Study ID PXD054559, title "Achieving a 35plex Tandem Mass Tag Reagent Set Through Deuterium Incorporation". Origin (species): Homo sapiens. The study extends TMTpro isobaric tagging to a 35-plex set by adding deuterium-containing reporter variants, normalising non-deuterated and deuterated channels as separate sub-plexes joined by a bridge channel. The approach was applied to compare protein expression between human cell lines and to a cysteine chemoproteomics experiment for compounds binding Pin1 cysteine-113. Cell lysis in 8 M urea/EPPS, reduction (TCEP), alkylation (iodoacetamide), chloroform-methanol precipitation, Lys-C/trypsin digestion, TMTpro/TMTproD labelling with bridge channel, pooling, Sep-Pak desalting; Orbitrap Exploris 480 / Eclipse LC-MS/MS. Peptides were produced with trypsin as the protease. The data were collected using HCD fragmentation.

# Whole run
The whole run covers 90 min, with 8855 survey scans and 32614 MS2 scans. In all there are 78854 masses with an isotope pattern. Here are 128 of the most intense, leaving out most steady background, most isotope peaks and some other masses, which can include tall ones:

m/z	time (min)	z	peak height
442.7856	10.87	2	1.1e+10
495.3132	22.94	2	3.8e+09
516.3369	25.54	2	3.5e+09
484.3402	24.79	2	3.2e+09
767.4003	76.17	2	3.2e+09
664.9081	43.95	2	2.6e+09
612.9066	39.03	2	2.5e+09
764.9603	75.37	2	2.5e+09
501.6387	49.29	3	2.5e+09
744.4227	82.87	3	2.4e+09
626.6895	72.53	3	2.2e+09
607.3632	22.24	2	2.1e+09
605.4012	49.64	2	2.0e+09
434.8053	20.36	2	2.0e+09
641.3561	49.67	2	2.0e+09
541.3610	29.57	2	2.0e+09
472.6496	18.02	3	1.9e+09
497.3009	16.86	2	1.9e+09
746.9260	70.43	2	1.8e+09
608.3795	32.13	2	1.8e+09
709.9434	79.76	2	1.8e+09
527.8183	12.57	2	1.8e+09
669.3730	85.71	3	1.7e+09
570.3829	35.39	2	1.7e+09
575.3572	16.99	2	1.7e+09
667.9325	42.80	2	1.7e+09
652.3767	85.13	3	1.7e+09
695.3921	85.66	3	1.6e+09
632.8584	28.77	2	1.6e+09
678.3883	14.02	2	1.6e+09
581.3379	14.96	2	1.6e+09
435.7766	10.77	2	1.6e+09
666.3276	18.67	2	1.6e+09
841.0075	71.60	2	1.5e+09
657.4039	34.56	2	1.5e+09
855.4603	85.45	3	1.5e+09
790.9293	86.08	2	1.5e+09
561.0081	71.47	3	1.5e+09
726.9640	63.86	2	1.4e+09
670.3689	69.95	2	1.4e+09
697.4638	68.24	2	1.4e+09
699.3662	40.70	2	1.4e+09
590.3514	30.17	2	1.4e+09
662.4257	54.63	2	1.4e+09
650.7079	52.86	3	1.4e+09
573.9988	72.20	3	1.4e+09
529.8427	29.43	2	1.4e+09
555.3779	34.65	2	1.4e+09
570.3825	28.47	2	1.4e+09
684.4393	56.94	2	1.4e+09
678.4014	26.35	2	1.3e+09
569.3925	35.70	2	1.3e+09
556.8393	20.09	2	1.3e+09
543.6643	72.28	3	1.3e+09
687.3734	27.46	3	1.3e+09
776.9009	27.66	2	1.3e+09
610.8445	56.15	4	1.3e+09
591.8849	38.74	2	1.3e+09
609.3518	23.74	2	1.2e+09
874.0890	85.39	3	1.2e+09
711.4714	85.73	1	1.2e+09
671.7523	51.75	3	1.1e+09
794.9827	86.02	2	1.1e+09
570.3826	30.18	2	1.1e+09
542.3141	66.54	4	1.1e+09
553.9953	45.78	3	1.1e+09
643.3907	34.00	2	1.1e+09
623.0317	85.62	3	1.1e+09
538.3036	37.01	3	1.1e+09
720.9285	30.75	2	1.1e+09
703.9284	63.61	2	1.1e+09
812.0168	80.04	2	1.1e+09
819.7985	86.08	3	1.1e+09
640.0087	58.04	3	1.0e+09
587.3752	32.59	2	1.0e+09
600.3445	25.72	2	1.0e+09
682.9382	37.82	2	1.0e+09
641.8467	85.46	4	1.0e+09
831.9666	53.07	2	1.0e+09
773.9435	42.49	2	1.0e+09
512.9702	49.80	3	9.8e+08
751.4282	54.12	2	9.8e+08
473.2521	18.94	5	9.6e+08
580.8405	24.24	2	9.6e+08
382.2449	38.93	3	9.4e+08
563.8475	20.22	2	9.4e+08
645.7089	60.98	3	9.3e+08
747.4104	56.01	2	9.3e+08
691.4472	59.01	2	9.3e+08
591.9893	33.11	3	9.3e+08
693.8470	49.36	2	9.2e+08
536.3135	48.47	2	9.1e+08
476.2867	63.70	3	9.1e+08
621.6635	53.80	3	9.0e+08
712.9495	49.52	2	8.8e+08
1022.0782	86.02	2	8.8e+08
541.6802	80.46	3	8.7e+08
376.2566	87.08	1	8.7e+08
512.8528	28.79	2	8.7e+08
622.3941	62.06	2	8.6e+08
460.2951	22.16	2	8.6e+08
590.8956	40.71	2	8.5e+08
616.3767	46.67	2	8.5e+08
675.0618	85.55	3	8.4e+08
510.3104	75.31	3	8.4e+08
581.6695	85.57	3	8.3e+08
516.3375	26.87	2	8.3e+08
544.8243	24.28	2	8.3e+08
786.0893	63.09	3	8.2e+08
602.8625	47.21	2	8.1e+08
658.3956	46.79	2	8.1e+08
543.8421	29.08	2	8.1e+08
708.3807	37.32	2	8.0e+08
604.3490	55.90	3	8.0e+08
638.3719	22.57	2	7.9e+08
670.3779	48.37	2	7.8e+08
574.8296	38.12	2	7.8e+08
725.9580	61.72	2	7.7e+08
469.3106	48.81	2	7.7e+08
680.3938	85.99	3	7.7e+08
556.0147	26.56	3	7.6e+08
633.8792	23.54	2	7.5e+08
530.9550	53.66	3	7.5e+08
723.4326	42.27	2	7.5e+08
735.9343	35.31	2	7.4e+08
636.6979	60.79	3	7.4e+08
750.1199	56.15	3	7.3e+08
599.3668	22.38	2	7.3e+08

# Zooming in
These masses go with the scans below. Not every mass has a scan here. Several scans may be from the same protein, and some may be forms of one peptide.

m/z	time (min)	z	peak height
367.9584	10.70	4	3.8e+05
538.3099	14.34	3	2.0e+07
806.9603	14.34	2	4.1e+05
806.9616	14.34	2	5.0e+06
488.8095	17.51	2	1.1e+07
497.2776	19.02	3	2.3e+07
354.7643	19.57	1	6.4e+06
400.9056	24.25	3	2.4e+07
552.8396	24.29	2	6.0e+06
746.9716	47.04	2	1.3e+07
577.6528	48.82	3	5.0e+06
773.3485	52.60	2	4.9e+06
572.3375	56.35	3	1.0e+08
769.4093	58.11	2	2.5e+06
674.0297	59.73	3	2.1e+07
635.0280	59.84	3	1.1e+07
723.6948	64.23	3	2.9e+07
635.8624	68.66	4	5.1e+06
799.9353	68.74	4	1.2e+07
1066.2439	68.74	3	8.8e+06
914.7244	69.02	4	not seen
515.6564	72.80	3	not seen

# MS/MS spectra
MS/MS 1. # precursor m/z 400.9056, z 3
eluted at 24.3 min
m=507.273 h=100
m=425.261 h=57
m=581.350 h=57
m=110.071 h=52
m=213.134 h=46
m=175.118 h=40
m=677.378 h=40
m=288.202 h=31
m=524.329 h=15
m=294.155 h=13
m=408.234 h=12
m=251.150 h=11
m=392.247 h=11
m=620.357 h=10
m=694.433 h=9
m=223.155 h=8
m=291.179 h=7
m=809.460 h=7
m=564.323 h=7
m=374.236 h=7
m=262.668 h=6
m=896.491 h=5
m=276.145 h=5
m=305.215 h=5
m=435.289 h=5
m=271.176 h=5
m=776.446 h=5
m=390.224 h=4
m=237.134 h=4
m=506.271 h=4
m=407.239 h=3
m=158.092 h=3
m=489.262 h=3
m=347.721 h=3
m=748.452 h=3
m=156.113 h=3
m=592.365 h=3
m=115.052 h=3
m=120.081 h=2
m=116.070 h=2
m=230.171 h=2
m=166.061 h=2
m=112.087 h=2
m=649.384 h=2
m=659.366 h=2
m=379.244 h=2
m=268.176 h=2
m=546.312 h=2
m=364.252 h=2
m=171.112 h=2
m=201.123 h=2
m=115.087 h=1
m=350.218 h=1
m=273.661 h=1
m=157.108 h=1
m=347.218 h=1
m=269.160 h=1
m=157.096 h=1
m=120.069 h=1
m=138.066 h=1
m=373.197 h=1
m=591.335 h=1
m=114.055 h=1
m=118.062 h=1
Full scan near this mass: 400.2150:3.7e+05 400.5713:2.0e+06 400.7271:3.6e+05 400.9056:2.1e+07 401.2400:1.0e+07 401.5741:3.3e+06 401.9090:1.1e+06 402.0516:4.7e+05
Peak annotations:
y(1) 175.118
y(2) 288.202
y(3) 425.261
y(3)^2 213.134
y(4) 524.329
y(4)^2 262.668
y(5) 581.350
y(5)^2 291.179
y(6) 694.433
y(6)^2 347.721
y(7) 809.460
b(1) 392.247
b(2) 507.273
b(3) 620.357
b(4) 677.378
b(5) 776.446
y(1)-H2O 157.108
y(1)-NH3 158.092
y(2)-NH3 271.176
y(3)-NH3 408.234
y(5)-NH3 564.323
b(2)-H2O 489.262
b(4)-H2O 659.366
a(1) 364.252
a(3) 592.365
a(4) 649.384
a(5) 748.452
GV internal 157.096
LG internal 171.112
HL-CO internal 223.155
VH internal 237.134
HL internal 251.150
GVH internal 294.155
VHL internal 350.218
LGVH internal 407.239
immonium H 110.071
immonium R-NH3 112.087
intact tag 305.215
Candidate: (+304.21)-SDLGVHLR
Estimated confidence: confident
Source protein: Transcriptional repressor CTCF (CTCF, P49711)

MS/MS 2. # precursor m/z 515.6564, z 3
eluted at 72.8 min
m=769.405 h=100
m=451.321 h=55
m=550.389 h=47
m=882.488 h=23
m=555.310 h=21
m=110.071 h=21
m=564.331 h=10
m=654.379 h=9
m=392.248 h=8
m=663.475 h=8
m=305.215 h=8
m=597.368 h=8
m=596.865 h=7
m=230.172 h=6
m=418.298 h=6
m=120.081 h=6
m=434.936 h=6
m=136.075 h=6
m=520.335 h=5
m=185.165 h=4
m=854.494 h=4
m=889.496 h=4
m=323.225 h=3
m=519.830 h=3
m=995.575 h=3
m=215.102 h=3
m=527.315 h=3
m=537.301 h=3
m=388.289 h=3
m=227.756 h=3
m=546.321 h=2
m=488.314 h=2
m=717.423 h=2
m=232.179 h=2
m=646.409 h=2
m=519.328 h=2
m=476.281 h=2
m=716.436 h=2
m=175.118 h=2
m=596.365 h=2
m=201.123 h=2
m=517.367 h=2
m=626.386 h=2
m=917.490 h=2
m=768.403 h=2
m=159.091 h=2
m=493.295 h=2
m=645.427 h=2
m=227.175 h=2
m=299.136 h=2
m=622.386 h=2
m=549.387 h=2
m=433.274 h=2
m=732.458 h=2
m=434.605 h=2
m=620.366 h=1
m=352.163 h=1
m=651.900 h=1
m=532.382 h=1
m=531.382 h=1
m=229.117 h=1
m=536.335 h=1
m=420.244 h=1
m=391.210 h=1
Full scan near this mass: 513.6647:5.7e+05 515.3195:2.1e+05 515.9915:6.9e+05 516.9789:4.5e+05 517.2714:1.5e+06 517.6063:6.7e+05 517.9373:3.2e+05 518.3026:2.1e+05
Peak annotations:
y(1) 451.321
y(2) 550.389
y(3) 663.475
b(1) 392.248
b(2) 555.310
b(3) 654.379
b(4) 769.405
b(5) 882.488
b(6) 995.575
y(2)-H2O 532.382
b(2)-H2O 537.301
a(2) 527.315
a(3) 626.386
a(5) 854.494
DL-CO internal 201.123
VD internal 215.102
LL internal 227.175
DL internal 229.117
immonium Y 136.075
intact tag 305.215
Candidate: (+304.21)-SYVDLLVK(+304.21)
Estimated confidence: confident
Source protein: Little elongation complex subunit 2 (ICE2, Q659A1)

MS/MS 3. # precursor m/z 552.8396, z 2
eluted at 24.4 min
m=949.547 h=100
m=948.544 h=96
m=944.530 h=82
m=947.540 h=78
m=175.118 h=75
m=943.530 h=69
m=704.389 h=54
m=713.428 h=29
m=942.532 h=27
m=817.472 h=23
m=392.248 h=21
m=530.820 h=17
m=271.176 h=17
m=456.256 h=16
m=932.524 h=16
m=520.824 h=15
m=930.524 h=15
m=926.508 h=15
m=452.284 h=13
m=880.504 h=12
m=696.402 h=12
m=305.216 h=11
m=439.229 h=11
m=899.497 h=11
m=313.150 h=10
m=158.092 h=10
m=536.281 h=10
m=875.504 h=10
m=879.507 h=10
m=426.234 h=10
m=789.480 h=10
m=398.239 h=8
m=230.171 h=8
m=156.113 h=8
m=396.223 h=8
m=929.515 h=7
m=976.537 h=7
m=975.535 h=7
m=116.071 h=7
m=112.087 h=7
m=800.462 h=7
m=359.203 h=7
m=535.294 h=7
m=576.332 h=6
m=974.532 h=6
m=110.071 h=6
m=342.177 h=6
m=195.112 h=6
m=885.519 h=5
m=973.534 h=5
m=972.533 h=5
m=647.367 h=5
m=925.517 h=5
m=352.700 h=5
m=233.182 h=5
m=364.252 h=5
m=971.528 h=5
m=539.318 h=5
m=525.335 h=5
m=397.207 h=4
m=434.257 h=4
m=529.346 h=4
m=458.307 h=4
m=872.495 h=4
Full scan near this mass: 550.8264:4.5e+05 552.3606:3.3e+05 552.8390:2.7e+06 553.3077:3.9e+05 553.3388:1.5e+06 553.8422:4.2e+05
Peak annotations:
y(1) 175.118
y(4) 458.307
y(5) 529.346
y(7) 713.428
b(1) 392.248
b(3) 576.332
b(4) 647.367
b(5) 704.389
b(6) 817.472
y(1)-NH3 158.092
y(2)-NH3 271.176
y(7)-NH3 696.402
a(1) 364.252
a(6) 789.480
PSAG internal 313.150
PSAGI internal 426.234
PSAGIL internal 539.318
immonium R-NH3 112.087
intact tag 305.216
Candidate: (+304.21)-SPSAGILR
Estimated confidence: confident
Source protein: Cell division cycle-associated protein 3 (CDCA3, Q99618)

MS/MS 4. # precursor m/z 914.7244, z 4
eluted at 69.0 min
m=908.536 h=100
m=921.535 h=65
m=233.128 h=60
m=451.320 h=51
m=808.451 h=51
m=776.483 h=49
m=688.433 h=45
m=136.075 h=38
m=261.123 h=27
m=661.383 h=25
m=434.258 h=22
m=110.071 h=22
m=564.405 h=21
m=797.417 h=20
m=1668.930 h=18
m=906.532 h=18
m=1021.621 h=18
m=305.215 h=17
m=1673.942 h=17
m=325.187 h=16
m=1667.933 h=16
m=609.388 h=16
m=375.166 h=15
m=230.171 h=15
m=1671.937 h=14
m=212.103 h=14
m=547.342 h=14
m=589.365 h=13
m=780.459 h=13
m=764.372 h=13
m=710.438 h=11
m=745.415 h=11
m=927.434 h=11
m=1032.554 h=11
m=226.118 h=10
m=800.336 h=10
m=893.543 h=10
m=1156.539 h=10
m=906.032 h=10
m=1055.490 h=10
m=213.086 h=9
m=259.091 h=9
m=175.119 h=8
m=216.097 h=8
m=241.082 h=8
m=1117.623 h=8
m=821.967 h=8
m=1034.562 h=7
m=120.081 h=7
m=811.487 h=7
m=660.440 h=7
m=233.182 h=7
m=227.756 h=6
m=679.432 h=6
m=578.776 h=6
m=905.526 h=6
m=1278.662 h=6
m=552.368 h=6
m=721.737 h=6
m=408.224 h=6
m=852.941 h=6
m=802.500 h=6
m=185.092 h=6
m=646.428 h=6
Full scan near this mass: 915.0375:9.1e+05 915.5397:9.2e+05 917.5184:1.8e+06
Peak annotations:
y(1) 451.320
y(6) 1032.554
y(12)^2 797.417
b(5) 764.372
b(6) 927.434
b(7) 1055.490
b(8) 1156.539
immonium H 110.071
immonium Y 136.075
intact tag 305.215
Candidate: (+304.21)-DTGEGYQTPNIILDIQPGGNHVIEDSHK(+304.21)
Estimated confidence: probable
Source protein: Prolyl endopeptidase-like (PREPL, Q4J6C6)

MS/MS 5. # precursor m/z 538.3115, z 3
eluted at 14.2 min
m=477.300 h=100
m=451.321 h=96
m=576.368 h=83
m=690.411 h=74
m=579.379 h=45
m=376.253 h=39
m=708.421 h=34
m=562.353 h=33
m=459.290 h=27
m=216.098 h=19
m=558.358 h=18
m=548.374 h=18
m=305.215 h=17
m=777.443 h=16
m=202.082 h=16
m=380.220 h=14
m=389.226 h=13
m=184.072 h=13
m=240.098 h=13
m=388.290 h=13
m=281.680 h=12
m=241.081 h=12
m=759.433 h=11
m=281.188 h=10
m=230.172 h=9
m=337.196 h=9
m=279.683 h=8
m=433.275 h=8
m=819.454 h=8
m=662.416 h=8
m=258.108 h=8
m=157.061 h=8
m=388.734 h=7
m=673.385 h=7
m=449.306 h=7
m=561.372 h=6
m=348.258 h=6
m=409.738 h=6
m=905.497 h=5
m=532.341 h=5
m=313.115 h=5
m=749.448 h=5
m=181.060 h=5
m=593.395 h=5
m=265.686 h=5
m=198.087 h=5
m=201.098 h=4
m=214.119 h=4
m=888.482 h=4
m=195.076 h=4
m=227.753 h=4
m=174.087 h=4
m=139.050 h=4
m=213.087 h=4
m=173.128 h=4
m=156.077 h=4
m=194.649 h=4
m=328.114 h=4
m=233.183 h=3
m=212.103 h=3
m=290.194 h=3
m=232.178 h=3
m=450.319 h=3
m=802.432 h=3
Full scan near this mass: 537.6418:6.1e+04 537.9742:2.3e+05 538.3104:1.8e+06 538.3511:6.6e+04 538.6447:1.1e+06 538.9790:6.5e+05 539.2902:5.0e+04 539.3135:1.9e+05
Peak annotations:
y(1) 451.321
y(2) 579.379
y(2)^2 290.194
y(3) 708.421
b(1) 376.253
b(2) 477.300
b(3) 576.368
b(4) 690.411
b(5) 777.443
b(6) 905.497
y(2)-H2O 561.372
y(2)-NH3 562.353
y(2)-NH3^2 281.680
y(4)-NH3 819.454
y(4)-H2O^2 409.738
b(2)-H2O 459.290
b(3)-H2O 558.358
b(4)-NH3 673.385
b(5)-H2O 759.433
b(6)-NH3 888.482
a(1) 348.258
a(2) 449.306
a(3) 548.374
a(4) 662.416
a(5) 749.448
NS-CO internal 174.087
NS-H2O internal 184.072
SQ-H2O internal 198.087
NS internal 202.082
VN internal 214.119
SQ internal 216.098
QE-H2O internal 240.098
QE internal 258.108
intact tag 305.215
Candidate: (+304.21)-ATVNSQEQK(+304.21)
Estimated confidence: confident
Source protein: Dual specificity mitogen-activated protein kinase kinase 3 (MAP2K3, P46734) (or a close relative)

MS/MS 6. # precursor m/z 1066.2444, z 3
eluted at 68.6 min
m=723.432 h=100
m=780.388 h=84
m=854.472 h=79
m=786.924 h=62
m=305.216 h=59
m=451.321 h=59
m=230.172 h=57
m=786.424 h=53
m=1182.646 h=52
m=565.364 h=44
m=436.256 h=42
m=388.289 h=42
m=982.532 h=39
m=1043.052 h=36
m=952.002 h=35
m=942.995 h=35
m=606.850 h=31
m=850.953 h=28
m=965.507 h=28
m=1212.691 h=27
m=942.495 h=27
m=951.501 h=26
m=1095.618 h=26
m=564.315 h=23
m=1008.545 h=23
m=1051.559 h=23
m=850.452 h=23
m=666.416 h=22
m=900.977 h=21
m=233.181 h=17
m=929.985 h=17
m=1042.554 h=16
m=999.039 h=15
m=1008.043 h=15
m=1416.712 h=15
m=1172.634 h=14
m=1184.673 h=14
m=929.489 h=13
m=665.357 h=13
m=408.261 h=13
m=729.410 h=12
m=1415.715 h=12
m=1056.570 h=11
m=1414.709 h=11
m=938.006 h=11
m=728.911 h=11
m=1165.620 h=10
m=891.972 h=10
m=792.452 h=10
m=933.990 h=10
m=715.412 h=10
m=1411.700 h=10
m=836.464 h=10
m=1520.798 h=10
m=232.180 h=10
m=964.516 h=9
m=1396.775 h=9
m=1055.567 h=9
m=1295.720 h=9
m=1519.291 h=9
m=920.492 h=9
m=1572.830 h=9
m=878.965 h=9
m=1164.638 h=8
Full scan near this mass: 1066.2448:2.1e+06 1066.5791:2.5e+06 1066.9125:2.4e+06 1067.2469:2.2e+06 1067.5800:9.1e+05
Peak annotations:
y(1) 451.321
y(2) 565.364
y(3) 666.416
y(4) 723.432
y(5) 854.472
y(6) 982.532
y(7) 1095.618
y(8) 1182.646
y(10) 1396.775
b(1) 436.256
b(2) 564.315
b(3) 665.357
b(4) 780.388
b(5) 1212.691
b(5)^2 606.850
b(7)^2 728.911
b(8)^2 786.424
b(9)^2 850.452
b(10)^2 900.977
b(11)^2 951.501
b(12)^2 1008.043
b(13)^2 1051.559
y(5)-H2O 836.464
y(6)-H2O 964.516
y(6)-NH3 965.507
y(8)-H2O 1164.638
y(8)-NH3 1165.620
b(10)-H2O^2 891.972
b(11)-H2O^2 942.495
b(11)-NH3^2 942.995
b(12)-H2O^2 999.039
b(13)-H2O^2 1042.554
b(13)-NH3^2 1043.052
a(1) 408.261
intact tag 305.216
b(7)^2 M+1 729.410
b(8)^2 M+1 786.924
b(9)^2 M+1 850.953
b(11)^2 M+1 952.002
b(12)^2 M+1 1008.545
Candidate: (+304.21)-MQTDK(+304.21)PFDQTTISLQMGTNK(+304.21)
Estimated confidence: confident
Source protein: Calponin-3 (CNN3, Q15417)

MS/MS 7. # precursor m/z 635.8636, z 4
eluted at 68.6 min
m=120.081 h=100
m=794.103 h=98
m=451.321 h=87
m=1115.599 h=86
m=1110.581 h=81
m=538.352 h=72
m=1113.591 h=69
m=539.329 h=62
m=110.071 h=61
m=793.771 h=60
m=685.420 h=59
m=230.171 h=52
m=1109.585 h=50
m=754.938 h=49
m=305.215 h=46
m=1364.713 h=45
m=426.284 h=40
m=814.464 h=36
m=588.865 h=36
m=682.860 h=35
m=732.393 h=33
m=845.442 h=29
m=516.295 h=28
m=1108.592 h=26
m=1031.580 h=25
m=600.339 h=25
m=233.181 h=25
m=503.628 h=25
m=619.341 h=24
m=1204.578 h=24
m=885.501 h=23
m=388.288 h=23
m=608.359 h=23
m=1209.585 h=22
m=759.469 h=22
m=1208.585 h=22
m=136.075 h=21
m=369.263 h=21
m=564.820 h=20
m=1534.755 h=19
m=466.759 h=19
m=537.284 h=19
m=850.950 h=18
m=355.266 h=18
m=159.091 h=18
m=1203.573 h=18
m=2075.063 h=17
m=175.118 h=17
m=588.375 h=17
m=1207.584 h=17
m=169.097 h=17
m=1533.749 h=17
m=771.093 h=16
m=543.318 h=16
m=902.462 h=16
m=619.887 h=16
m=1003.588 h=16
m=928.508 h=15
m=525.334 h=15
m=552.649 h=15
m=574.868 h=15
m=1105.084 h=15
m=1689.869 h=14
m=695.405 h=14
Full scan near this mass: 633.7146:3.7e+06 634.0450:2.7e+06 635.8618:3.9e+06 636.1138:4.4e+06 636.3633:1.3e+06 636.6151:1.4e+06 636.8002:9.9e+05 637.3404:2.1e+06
Peak annotations: none made
Candidate: unidentified

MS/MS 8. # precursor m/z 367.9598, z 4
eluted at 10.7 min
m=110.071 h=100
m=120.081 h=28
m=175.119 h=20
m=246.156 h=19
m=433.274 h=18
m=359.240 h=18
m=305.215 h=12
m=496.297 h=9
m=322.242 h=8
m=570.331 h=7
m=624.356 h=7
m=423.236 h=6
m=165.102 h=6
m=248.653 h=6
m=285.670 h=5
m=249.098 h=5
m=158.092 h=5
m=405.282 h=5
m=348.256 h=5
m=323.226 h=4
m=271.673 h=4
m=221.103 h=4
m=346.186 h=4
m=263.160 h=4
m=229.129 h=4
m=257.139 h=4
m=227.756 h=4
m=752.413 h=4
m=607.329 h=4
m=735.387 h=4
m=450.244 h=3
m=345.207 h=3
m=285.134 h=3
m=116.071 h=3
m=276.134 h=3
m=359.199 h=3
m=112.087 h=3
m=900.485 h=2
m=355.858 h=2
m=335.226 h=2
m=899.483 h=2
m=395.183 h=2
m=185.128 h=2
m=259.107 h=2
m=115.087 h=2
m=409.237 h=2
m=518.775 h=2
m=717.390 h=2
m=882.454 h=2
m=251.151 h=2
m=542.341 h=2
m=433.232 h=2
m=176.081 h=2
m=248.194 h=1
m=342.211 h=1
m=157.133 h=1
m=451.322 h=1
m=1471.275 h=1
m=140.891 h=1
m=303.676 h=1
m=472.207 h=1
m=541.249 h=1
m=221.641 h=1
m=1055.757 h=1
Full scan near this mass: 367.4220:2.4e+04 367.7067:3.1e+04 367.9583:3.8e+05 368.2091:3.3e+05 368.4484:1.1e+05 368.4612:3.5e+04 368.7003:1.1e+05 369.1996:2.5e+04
Peak annotations:
y(1) 175.119
y(2) 246.156
y(3) 359.240
y(4) 496.297
y(4)^2 248.653
y(5) 624.356
y(6) 752.413
y(7) 899.483
y(7)^2 450.244
y(8)^2 518.775
y(8)^3 346.186
b(1) 433.274
b(2) 570.331
b(2)^2 285.670
b(3)^2 359.199
b(4)^2 423.236
y(1)-NH3 158.092
y(2)-NH3 229.129
y(3)-NH3 342.211
y(5)-NH3 607.329
y(6)-NH3 735.387
y(7)-NH3 882.454
a(1) 405.282
a(2) 542.341
LA-CO internal 157.133
LA internal 185.128
HL internal 251.151
HF-CO internal 257.139
FQ internal 276.134
HF internal 285.134
HFQQ internal 541.249
immonium H 110.071
immonium R-NH3 112.087
immonium F 120.081
intact tag 305.215
y(7) M+1 900.485
Candidate: (+304.21)-QHFQQHLAR
Estimated confidence: probable
Source protein: Deubiquitinating protein VCPIP1 (VCPIP1, Q96JH7)

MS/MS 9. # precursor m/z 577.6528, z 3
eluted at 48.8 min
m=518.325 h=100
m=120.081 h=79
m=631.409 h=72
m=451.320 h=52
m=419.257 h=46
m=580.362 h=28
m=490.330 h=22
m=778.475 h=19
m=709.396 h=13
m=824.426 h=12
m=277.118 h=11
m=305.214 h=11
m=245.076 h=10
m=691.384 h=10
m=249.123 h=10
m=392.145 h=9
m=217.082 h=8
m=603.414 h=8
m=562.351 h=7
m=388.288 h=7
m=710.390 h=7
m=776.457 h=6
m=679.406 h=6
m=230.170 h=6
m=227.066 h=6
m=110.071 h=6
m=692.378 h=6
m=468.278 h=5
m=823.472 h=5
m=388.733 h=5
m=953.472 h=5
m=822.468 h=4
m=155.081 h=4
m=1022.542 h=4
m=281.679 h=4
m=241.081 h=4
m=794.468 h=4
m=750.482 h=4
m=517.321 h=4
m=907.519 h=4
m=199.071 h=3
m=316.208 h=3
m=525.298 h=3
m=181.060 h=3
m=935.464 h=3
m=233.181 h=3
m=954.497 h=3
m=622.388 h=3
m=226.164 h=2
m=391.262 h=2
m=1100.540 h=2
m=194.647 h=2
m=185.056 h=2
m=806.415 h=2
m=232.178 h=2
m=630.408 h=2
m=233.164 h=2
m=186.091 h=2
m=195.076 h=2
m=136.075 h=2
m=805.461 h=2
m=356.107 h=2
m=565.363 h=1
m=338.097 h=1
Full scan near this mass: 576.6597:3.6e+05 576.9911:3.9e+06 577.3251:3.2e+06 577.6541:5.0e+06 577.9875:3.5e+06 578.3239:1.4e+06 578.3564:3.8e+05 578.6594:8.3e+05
Peak annotations:
y(1) 451.320
y(1)^2 226.164
y(2) 580.362
y(4) 824.426
y(5) 953.472
y(6) 1100.540
b(1) 419.257
b(2) 518.325
b(3) 631.409
b(4) 778.475
b(5) 907.519
b(6) 1022.542
y(2)-H2O 562.351
y(2)-H2O^2 281.679
y(3)-NH3 692.378
y(4)-H2O 806.415
y(5)-H2O 935.464
a(1) 391.262
a(2) 490.330
a(3) 603.414
a(4) 750.482
ED-CO internal 217.082
ED-H2O internal 227.066
ED internal 245.076
FE-CO internal 249.123
FE internal 277.118
FED internal 392.145
immonium F 120.081
intact tag 305.214
Candidate: (+304.21)-NVIFEDEEK(+304.21)
Estimated confidence: confident
Source protein: ADP-ribosylation factor-binding protein GGA1 (GGA1, Q9UJY5)

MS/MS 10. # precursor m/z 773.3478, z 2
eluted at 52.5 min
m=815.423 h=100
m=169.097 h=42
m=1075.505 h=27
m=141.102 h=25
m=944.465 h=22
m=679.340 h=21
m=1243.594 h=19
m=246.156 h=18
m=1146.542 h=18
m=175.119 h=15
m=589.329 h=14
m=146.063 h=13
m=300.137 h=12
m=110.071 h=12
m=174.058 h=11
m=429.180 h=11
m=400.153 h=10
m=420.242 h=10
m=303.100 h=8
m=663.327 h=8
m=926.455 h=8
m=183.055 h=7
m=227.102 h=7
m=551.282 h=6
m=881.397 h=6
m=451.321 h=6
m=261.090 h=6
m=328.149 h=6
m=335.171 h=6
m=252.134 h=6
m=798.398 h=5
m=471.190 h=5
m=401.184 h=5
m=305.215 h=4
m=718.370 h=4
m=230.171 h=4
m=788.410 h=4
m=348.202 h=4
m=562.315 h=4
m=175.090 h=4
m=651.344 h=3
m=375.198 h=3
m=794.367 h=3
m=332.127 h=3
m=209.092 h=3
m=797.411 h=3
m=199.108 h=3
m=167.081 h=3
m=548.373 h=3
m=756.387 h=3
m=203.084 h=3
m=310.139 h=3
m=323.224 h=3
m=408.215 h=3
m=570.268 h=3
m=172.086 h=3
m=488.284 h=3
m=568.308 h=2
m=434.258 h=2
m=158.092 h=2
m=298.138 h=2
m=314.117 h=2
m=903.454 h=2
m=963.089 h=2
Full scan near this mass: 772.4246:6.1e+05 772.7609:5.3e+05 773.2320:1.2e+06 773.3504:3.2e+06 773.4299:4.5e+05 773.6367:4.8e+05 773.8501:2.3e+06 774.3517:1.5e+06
Peak annotations:
y(1) 175.119
y(2) 246.156
y(3) 375.198
y(4) 488.284
y(5) 589.329
y(6) 718.370
y(7) 815.423
y(7)^2 408.215
y(8) 944.465
y(9) 1075.505
y(10) 1146.542
y(11) 1243.594
b(1) 174.058
b(2) 303.100
b(3) 400.153
b(4) 471.190
y(1)-NH3 158.092
y(7)-H2O 797.411
y(7)-NH3 798.398
y(8)-H2O 926.455
a(1) 146.063
PA-CO internal 141.102
PA internal 169.097
AM-CO internal 175.090
EP-CO internal 199.108
AM internal 203.084
EP-H2O internal 209.092
EP internal 227.102
ME internal 261.090
EPA internal 298.138
PAM internal 300.137
PET-H2O internal 310.139
AME-H2O internal 314.117
PET internal 328.149
AME internal 332.127
EPAM internal 429.180
Candidate: (+42.01)-MEPAMEPETLEAR
Estimated confidence: confident
Source protein: ADP-ribosylation factor-binding protein GGA1 (GGA1, Q9UJY5)

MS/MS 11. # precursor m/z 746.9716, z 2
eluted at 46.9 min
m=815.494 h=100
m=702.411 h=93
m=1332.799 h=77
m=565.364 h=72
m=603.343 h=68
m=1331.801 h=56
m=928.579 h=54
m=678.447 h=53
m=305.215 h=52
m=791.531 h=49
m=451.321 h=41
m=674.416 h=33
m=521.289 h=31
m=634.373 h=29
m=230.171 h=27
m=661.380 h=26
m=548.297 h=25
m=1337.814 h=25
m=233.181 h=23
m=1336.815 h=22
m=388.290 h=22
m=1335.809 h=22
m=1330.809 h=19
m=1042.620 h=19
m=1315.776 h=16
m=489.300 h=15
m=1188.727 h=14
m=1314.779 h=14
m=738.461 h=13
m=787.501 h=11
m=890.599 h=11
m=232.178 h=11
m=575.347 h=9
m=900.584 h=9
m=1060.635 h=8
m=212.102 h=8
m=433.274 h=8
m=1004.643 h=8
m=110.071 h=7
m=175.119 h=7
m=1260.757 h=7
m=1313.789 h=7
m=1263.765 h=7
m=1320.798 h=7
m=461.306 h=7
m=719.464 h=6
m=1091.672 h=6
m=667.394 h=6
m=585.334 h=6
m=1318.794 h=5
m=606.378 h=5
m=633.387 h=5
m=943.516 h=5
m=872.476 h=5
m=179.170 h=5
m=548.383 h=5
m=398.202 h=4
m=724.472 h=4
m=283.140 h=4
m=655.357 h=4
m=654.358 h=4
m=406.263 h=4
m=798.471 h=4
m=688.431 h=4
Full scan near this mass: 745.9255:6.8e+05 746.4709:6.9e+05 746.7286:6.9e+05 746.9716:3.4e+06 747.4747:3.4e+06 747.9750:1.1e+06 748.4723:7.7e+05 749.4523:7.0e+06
Peak annotations:
y(1) 451.321
y(2) 565.364
y(3) 678.447
y(4) 791.531
y(5) 890.599
y(6) 1004.643
y(7) 1091.672
b(2) 489.300
b(3) 603.343
b(4) 702.411
b(5) 815.494
b(6) 928.579
b(7) 1042.620
b(3)-H2O 585.334
b(5)-NH3 798.471
a(2) 461.306
a(3) 575.347
a(4) 674.416
a(5) 787.501
a(6) 900.584
precursor-NH3^2 738.461
intact tag 305.215
Candidate: (+304.21)-PSNVLINK(+304.21)
Estimated confidence: confident
Source protein: Dual specificity mitogen-activated protein kinase kinase 3 (MAP2K3, P46734)

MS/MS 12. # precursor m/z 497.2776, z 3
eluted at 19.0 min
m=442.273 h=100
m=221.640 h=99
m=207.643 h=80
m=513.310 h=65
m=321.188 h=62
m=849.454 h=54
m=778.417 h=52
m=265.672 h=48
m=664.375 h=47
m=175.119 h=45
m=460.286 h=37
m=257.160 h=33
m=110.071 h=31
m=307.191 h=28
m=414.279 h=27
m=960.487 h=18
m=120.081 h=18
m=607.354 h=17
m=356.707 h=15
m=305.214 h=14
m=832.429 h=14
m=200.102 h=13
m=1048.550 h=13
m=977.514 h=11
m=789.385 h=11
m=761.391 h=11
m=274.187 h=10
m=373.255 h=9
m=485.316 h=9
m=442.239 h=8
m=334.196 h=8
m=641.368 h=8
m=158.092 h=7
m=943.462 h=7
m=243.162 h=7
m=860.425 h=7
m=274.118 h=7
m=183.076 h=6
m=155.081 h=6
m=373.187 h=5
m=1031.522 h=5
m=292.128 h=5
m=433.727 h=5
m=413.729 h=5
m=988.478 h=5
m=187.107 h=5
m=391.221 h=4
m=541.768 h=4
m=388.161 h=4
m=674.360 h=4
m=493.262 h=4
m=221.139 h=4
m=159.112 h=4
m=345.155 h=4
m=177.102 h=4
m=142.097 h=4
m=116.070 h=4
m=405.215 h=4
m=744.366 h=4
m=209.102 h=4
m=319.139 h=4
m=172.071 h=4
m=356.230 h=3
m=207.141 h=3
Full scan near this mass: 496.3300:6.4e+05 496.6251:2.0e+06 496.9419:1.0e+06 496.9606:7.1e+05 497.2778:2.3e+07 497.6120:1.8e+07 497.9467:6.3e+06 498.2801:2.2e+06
Peak annotations:
y(1) 175.119
y(2) 274.187
y(3) 373.255
y(4) 460.286
y(5) 607.354
y(6) 664.375
y(7) 778.417
y(8) 849.454
y(9) 977.514
y(10) 1048.550
b(1) 442.273
b(1)^2 221.640
b(2) 513.310
b(2)^2 257.160
b(3) 641.368
b(3)^2 321.188
b(4)^2 356.707
b(5)^2 413.729
b(6)^2 442.239
y(1)-NH3 158.092
y(3)-NH3 356.230
y(7)-NH3 761.391
y(8)-NH3 832.429
y(9)-NH3 960.487
y(10)-NH3 1031.522
b(5)-NH3^2 405.215
b(6)-NH3^2 433.727
a(1) 414.279
a(2) 485.316
SV-CO internal 159.112
NG internal 172.071
SV internal 187.107
AQ internal 200.102
GFS-H2O internal 274.118
GFS internal 292.128
NGF internal 319.139
immonium H 110.071
immonium F 120.081
intact tag 305.214
Candidate: (+304.21)-HAQANGFSVVR
Estimated confidence: confident
Source protein: Methionine aminopeptidase 1 (METAP1, P53582)

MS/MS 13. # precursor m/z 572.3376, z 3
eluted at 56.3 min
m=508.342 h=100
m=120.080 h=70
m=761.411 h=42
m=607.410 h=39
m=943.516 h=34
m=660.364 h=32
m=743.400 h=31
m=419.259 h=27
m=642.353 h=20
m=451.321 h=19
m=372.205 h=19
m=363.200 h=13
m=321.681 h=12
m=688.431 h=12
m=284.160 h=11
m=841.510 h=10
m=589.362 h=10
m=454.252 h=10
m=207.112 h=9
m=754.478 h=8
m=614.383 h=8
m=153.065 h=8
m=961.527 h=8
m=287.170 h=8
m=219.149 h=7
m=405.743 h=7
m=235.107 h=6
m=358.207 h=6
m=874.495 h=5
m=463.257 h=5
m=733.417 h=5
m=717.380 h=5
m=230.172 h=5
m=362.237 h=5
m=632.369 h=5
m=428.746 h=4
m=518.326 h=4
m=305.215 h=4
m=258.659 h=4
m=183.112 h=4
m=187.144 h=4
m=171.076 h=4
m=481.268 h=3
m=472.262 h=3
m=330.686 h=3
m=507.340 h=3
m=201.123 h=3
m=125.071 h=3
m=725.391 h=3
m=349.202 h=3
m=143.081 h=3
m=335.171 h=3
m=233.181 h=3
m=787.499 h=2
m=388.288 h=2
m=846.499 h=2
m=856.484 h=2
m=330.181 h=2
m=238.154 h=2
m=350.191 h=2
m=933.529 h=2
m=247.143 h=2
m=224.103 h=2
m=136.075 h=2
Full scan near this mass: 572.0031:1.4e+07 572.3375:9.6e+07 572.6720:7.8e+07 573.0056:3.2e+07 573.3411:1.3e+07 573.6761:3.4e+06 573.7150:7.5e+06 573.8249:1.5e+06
Peak annotations:
y(1) 451.321
y(2) 508.342
y(3) 607.410
y(4) 754.478
y(5) 841.510
b(1) 362.237
b(2) 419.259
b(5) 660.364
b(6) 761.411
b(7) 874.495
b(8) 961.527
b(5)-H2O 642.353
b(6)-H2O 743.400
b(7)-H2O 856.484
b(8)-H2O 943.516
a(5) 632.369
a(6) 733.417
a(7) 846.499
a(8) 933.529
LS-H2O internal 183.112
LS internal 201.123
SF-CO internal 207.112
FV-CO internal 219.149
SF internal 235.107
FV internal 247.143
immonium F 120.080
intact tag 305.215
Candidate: (+304.21)-GGPGSTLSFVGK(+304.21)
Estimated confidence: confident
Source protein: Telomerase RNA component interacting RNase (TRIR, Q9BQ61)

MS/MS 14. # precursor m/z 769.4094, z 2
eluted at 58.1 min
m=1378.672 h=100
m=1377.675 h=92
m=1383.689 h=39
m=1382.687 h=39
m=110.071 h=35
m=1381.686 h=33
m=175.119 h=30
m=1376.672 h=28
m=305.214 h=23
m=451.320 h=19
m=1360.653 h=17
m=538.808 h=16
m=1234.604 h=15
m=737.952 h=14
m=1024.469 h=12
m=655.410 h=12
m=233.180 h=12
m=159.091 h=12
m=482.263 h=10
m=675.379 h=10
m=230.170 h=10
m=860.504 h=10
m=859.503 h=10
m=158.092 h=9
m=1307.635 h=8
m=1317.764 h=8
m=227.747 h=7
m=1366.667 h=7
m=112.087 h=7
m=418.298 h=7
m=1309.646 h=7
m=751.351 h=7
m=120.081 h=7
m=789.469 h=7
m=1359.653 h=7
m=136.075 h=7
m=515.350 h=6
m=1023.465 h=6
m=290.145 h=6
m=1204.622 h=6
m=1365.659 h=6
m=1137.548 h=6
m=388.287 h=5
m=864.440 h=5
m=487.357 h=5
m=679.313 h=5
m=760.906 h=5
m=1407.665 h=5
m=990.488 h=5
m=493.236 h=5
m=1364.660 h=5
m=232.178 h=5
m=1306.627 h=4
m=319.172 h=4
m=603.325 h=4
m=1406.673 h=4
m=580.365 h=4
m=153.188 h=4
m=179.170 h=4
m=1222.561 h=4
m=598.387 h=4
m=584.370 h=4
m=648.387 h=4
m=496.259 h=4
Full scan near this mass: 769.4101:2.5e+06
Peak annotations:
y(1) 175.119
y(3) 319.172
y(5) 493.236
y(6) 679.313
y(9) 1023.465
b(2) 515.350
b(3) 675.379
b(5) 859.503
y(1)-NH3 158.092
a(2) 487.357
immonium R-NH3 112.087
immonium W 159.091
intact tag 305.214
b(5) M+1 860.504
Candidate: (+304.21)-PIC(+57.02)IAWSSSGR
Estimated confidence: likely
Source protein: Deubiquitinating protein VCPIP1 (VCPIP1, Q96JH7), if the peptide is right

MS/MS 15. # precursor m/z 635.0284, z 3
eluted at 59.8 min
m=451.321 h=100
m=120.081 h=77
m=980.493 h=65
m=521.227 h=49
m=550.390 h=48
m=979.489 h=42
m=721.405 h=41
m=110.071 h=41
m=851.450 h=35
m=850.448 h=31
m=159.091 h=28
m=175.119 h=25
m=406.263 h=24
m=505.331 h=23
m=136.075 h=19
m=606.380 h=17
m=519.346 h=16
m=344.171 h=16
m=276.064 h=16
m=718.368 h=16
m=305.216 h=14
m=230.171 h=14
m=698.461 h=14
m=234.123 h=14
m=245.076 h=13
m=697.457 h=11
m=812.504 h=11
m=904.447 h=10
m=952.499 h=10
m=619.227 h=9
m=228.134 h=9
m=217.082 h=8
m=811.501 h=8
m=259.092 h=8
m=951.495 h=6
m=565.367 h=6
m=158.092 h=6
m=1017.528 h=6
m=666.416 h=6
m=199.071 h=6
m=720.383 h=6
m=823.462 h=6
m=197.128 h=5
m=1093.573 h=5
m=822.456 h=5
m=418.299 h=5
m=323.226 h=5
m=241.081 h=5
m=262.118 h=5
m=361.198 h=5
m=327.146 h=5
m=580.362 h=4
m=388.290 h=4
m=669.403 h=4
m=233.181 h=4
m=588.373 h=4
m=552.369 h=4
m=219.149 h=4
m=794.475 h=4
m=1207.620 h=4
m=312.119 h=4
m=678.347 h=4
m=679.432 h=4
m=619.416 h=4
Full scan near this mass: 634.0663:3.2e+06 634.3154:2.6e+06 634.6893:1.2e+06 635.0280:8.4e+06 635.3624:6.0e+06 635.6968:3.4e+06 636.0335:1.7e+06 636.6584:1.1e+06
Peak annotations:
y(1) 451.321
y(2) 550.390
y(3) 697.457
y(4) 811.501
b(1) 406.263
b(2) 505.331
b(3) 606.380
b(4) 721.405
b(5) 850.448
b(6) 979.489
y(4)-NH3 794.475
b(3)-H2O 588.373
a(5) 822.456
a(6) 951.495
TD-H2O internal 199.071
TD internal 217.082
IN internal 228.134
NF-CO internal 234.123
EE-H2O internal 241.081
DE internal 245.076
EE internal 259.092
NF internal 262.118
immonium F 120.081
intact tag 305.216
Candidate: (+304.21)-TVTDEEINFVK(+304.21)
Estimated confidence: confident
Source protein: Ubiquitin carboxyl-terminal hydrolase 28 (USP28, Q96RU2)

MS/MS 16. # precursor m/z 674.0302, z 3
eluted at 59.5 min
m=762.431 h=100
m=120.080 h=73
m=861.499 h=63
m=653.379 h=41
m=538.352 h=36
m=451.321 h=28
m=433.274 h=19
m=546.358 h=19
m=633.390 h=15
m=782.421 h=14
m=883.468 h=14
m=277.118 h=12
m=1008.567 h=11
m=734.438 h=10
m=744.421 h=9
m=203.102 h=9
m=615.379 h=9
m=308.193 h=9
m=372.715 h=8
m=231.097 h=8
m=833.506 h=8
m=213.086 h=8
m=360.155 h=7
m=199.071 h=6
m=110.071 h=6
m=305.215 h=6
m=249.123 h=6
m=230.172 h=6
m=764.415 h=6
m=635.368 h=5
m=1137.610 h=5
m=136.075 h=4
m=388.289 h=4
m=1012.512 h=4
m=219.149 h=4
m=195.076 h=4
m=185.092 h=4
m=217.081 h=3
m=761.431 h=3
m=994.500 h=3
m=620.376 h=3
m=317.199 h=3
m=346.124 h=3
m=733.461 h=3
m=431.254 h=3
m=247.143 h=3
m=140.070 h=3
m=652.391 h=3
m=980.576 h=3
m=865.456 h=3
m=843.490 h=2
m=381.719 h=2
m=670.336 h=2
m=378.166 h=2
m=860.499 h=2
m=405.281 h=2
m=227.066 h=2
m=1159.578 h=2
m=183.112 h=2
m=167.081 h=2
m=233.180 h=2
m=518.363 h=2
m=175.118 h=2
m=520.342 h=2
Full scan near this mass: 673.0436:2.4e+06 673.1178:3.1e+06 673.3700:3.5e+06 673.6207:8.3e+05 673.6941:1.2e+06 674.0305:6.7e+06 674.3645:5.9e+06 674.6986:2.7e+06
Peak annotations:
y(1) 451.321
y(2) 538.352
y(3) 653.379
y(4) 782.421
y(5) 883.468
y(6) 1012.512
y(7) 1159.578
b(1) 433.274
b(2) 546.358
b(3) 633.390
b(4) 762.431
b(5) 861.499
b(6) 1008.567
b(7) 1137.610
y(2)-H2O 520.342
y(3)-H2O 635.368
y(4)-H2O 764.415
y(5)-H2O 865.456
y(6)-H2O 994.500
b(3)-H2O 615.379
b(4)-H2O 744.421
b(5)-H2O 843.490
a(1) 405.281
a(2) 518.363
a(4) 734.438
a(5) 833.506
a(6) 980.576
SE-H2O internal 199.071
ET-CO internal 203.102
ET-H2O internal 213.086
SE internal 217.081
VF-CO internal 219.149
ET internal 231.097
VF internal 247.143
FE-CO internal 249.123
FE internal 277.118
TED internal 346.124
FET-H2O internal 360.155
FET internal 378.166
immonium F 120.080
intact tag 305.215
Candidate: (+304.21)-QLSEVFETEDSK(+304.21)
Estimated confidence: confident
Source protein: Cell division cycle-associated protein 3 (CDCA3, Q99618)

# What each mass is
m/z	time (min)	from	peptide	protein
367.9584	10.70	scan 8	(+304.21)-QHFQQHLAR	VCPIP1
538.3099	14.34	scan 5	(+304.21)-ATVNSQEQK(+304.21)	MAP2K3 (or a close relative)
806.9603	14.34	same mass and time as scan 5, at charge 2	(+304.21)-ATVNSQEQK(+304.21)	MAP2K3 (or a close relative)
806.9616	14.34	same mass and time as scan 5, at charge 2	(+304.21)-ATVNSQEQK(+304.21)	MAP2K3 (or a close relative)
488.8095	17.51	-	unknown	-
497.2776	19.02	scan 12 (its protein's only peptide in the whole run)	(+304.21)-HAQANGFSVVR	METAP1 (rests on one peptide)
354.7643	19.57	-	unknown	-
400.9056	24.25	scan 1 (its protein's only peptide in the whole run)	(+304.21)-SDLGVHLR	CTCF (rests on one peptide)
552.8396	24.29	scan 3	(+304.21)-SPSAGILR	CDCA3
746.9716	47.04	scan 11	(+304.21)-PSNVLINK(+304.21)	MAP2K3
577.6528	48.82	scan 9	(+304.21)-NVIFEDEEK(+304.21)	GGA1
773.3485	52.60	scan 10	(+42.01)-MEPAMEPETLEAR	GGA1
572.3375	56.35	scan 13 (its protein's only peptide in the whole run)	(+304.21)-GGPGSTLSFVGK(+304.21)	TRIR (rests on one peptide)
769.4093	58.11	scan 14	(+304.21)-PIC(+57.02)IAWSSSGR (uncertain)	VCPIP1, if the peptide is right
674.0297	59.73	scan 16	(+304.21)-QLSEVFETEDSK(+304.21)	CDCA3
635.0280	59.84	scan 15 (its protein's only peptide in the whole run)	(+304.21)-TVTDEEINFVK(+304.21)	USP28 (rests on one peptide)
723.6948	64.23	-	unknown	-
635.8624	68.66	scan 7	unknown	-
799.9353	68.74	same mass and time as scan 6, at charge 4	(+304.21)-MQTDK(+304.21)PFDQTTISLQMGTNK(+304.21)	CNN3
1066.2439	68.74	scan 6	(+304.21)-MQTDK(+304.21)PFDQTTISLQMGTNK(+304.21)	CNN3
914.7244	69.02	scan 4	(+304.21)-DTGEGYQTPNIILDIQPGGNHVIEDSHK(+304.21)	PREPL
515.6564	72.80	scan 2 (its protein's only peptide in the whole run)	(+304.21)-SYVDLLVK(+304.21)	ICE2 (rests on one peptide)

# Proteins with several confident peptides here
- Scans 3 and 16: 2 peptides of Cell division cycle-associated protein 3 (CDCA3, Q99618). These scans cover residues 29-36 and 92-103 of its 268 residues.
- Scans 5 and 11: 2 peptides of Dual specificity mitogen-activated protein kinase kinase 3 (MAP2K3, P46734). These scans cover residues 97-105 and 193-200 of its 347 residues. 1 of the peptides could also come from a close relative.
- Scans 9 and 10: 2 peptides of ADP-ribosylation factor-binding protein GGA1 (GGA1, Q9UJY5). These scans cover residues 1-13 and 166-174 of its 639 residues.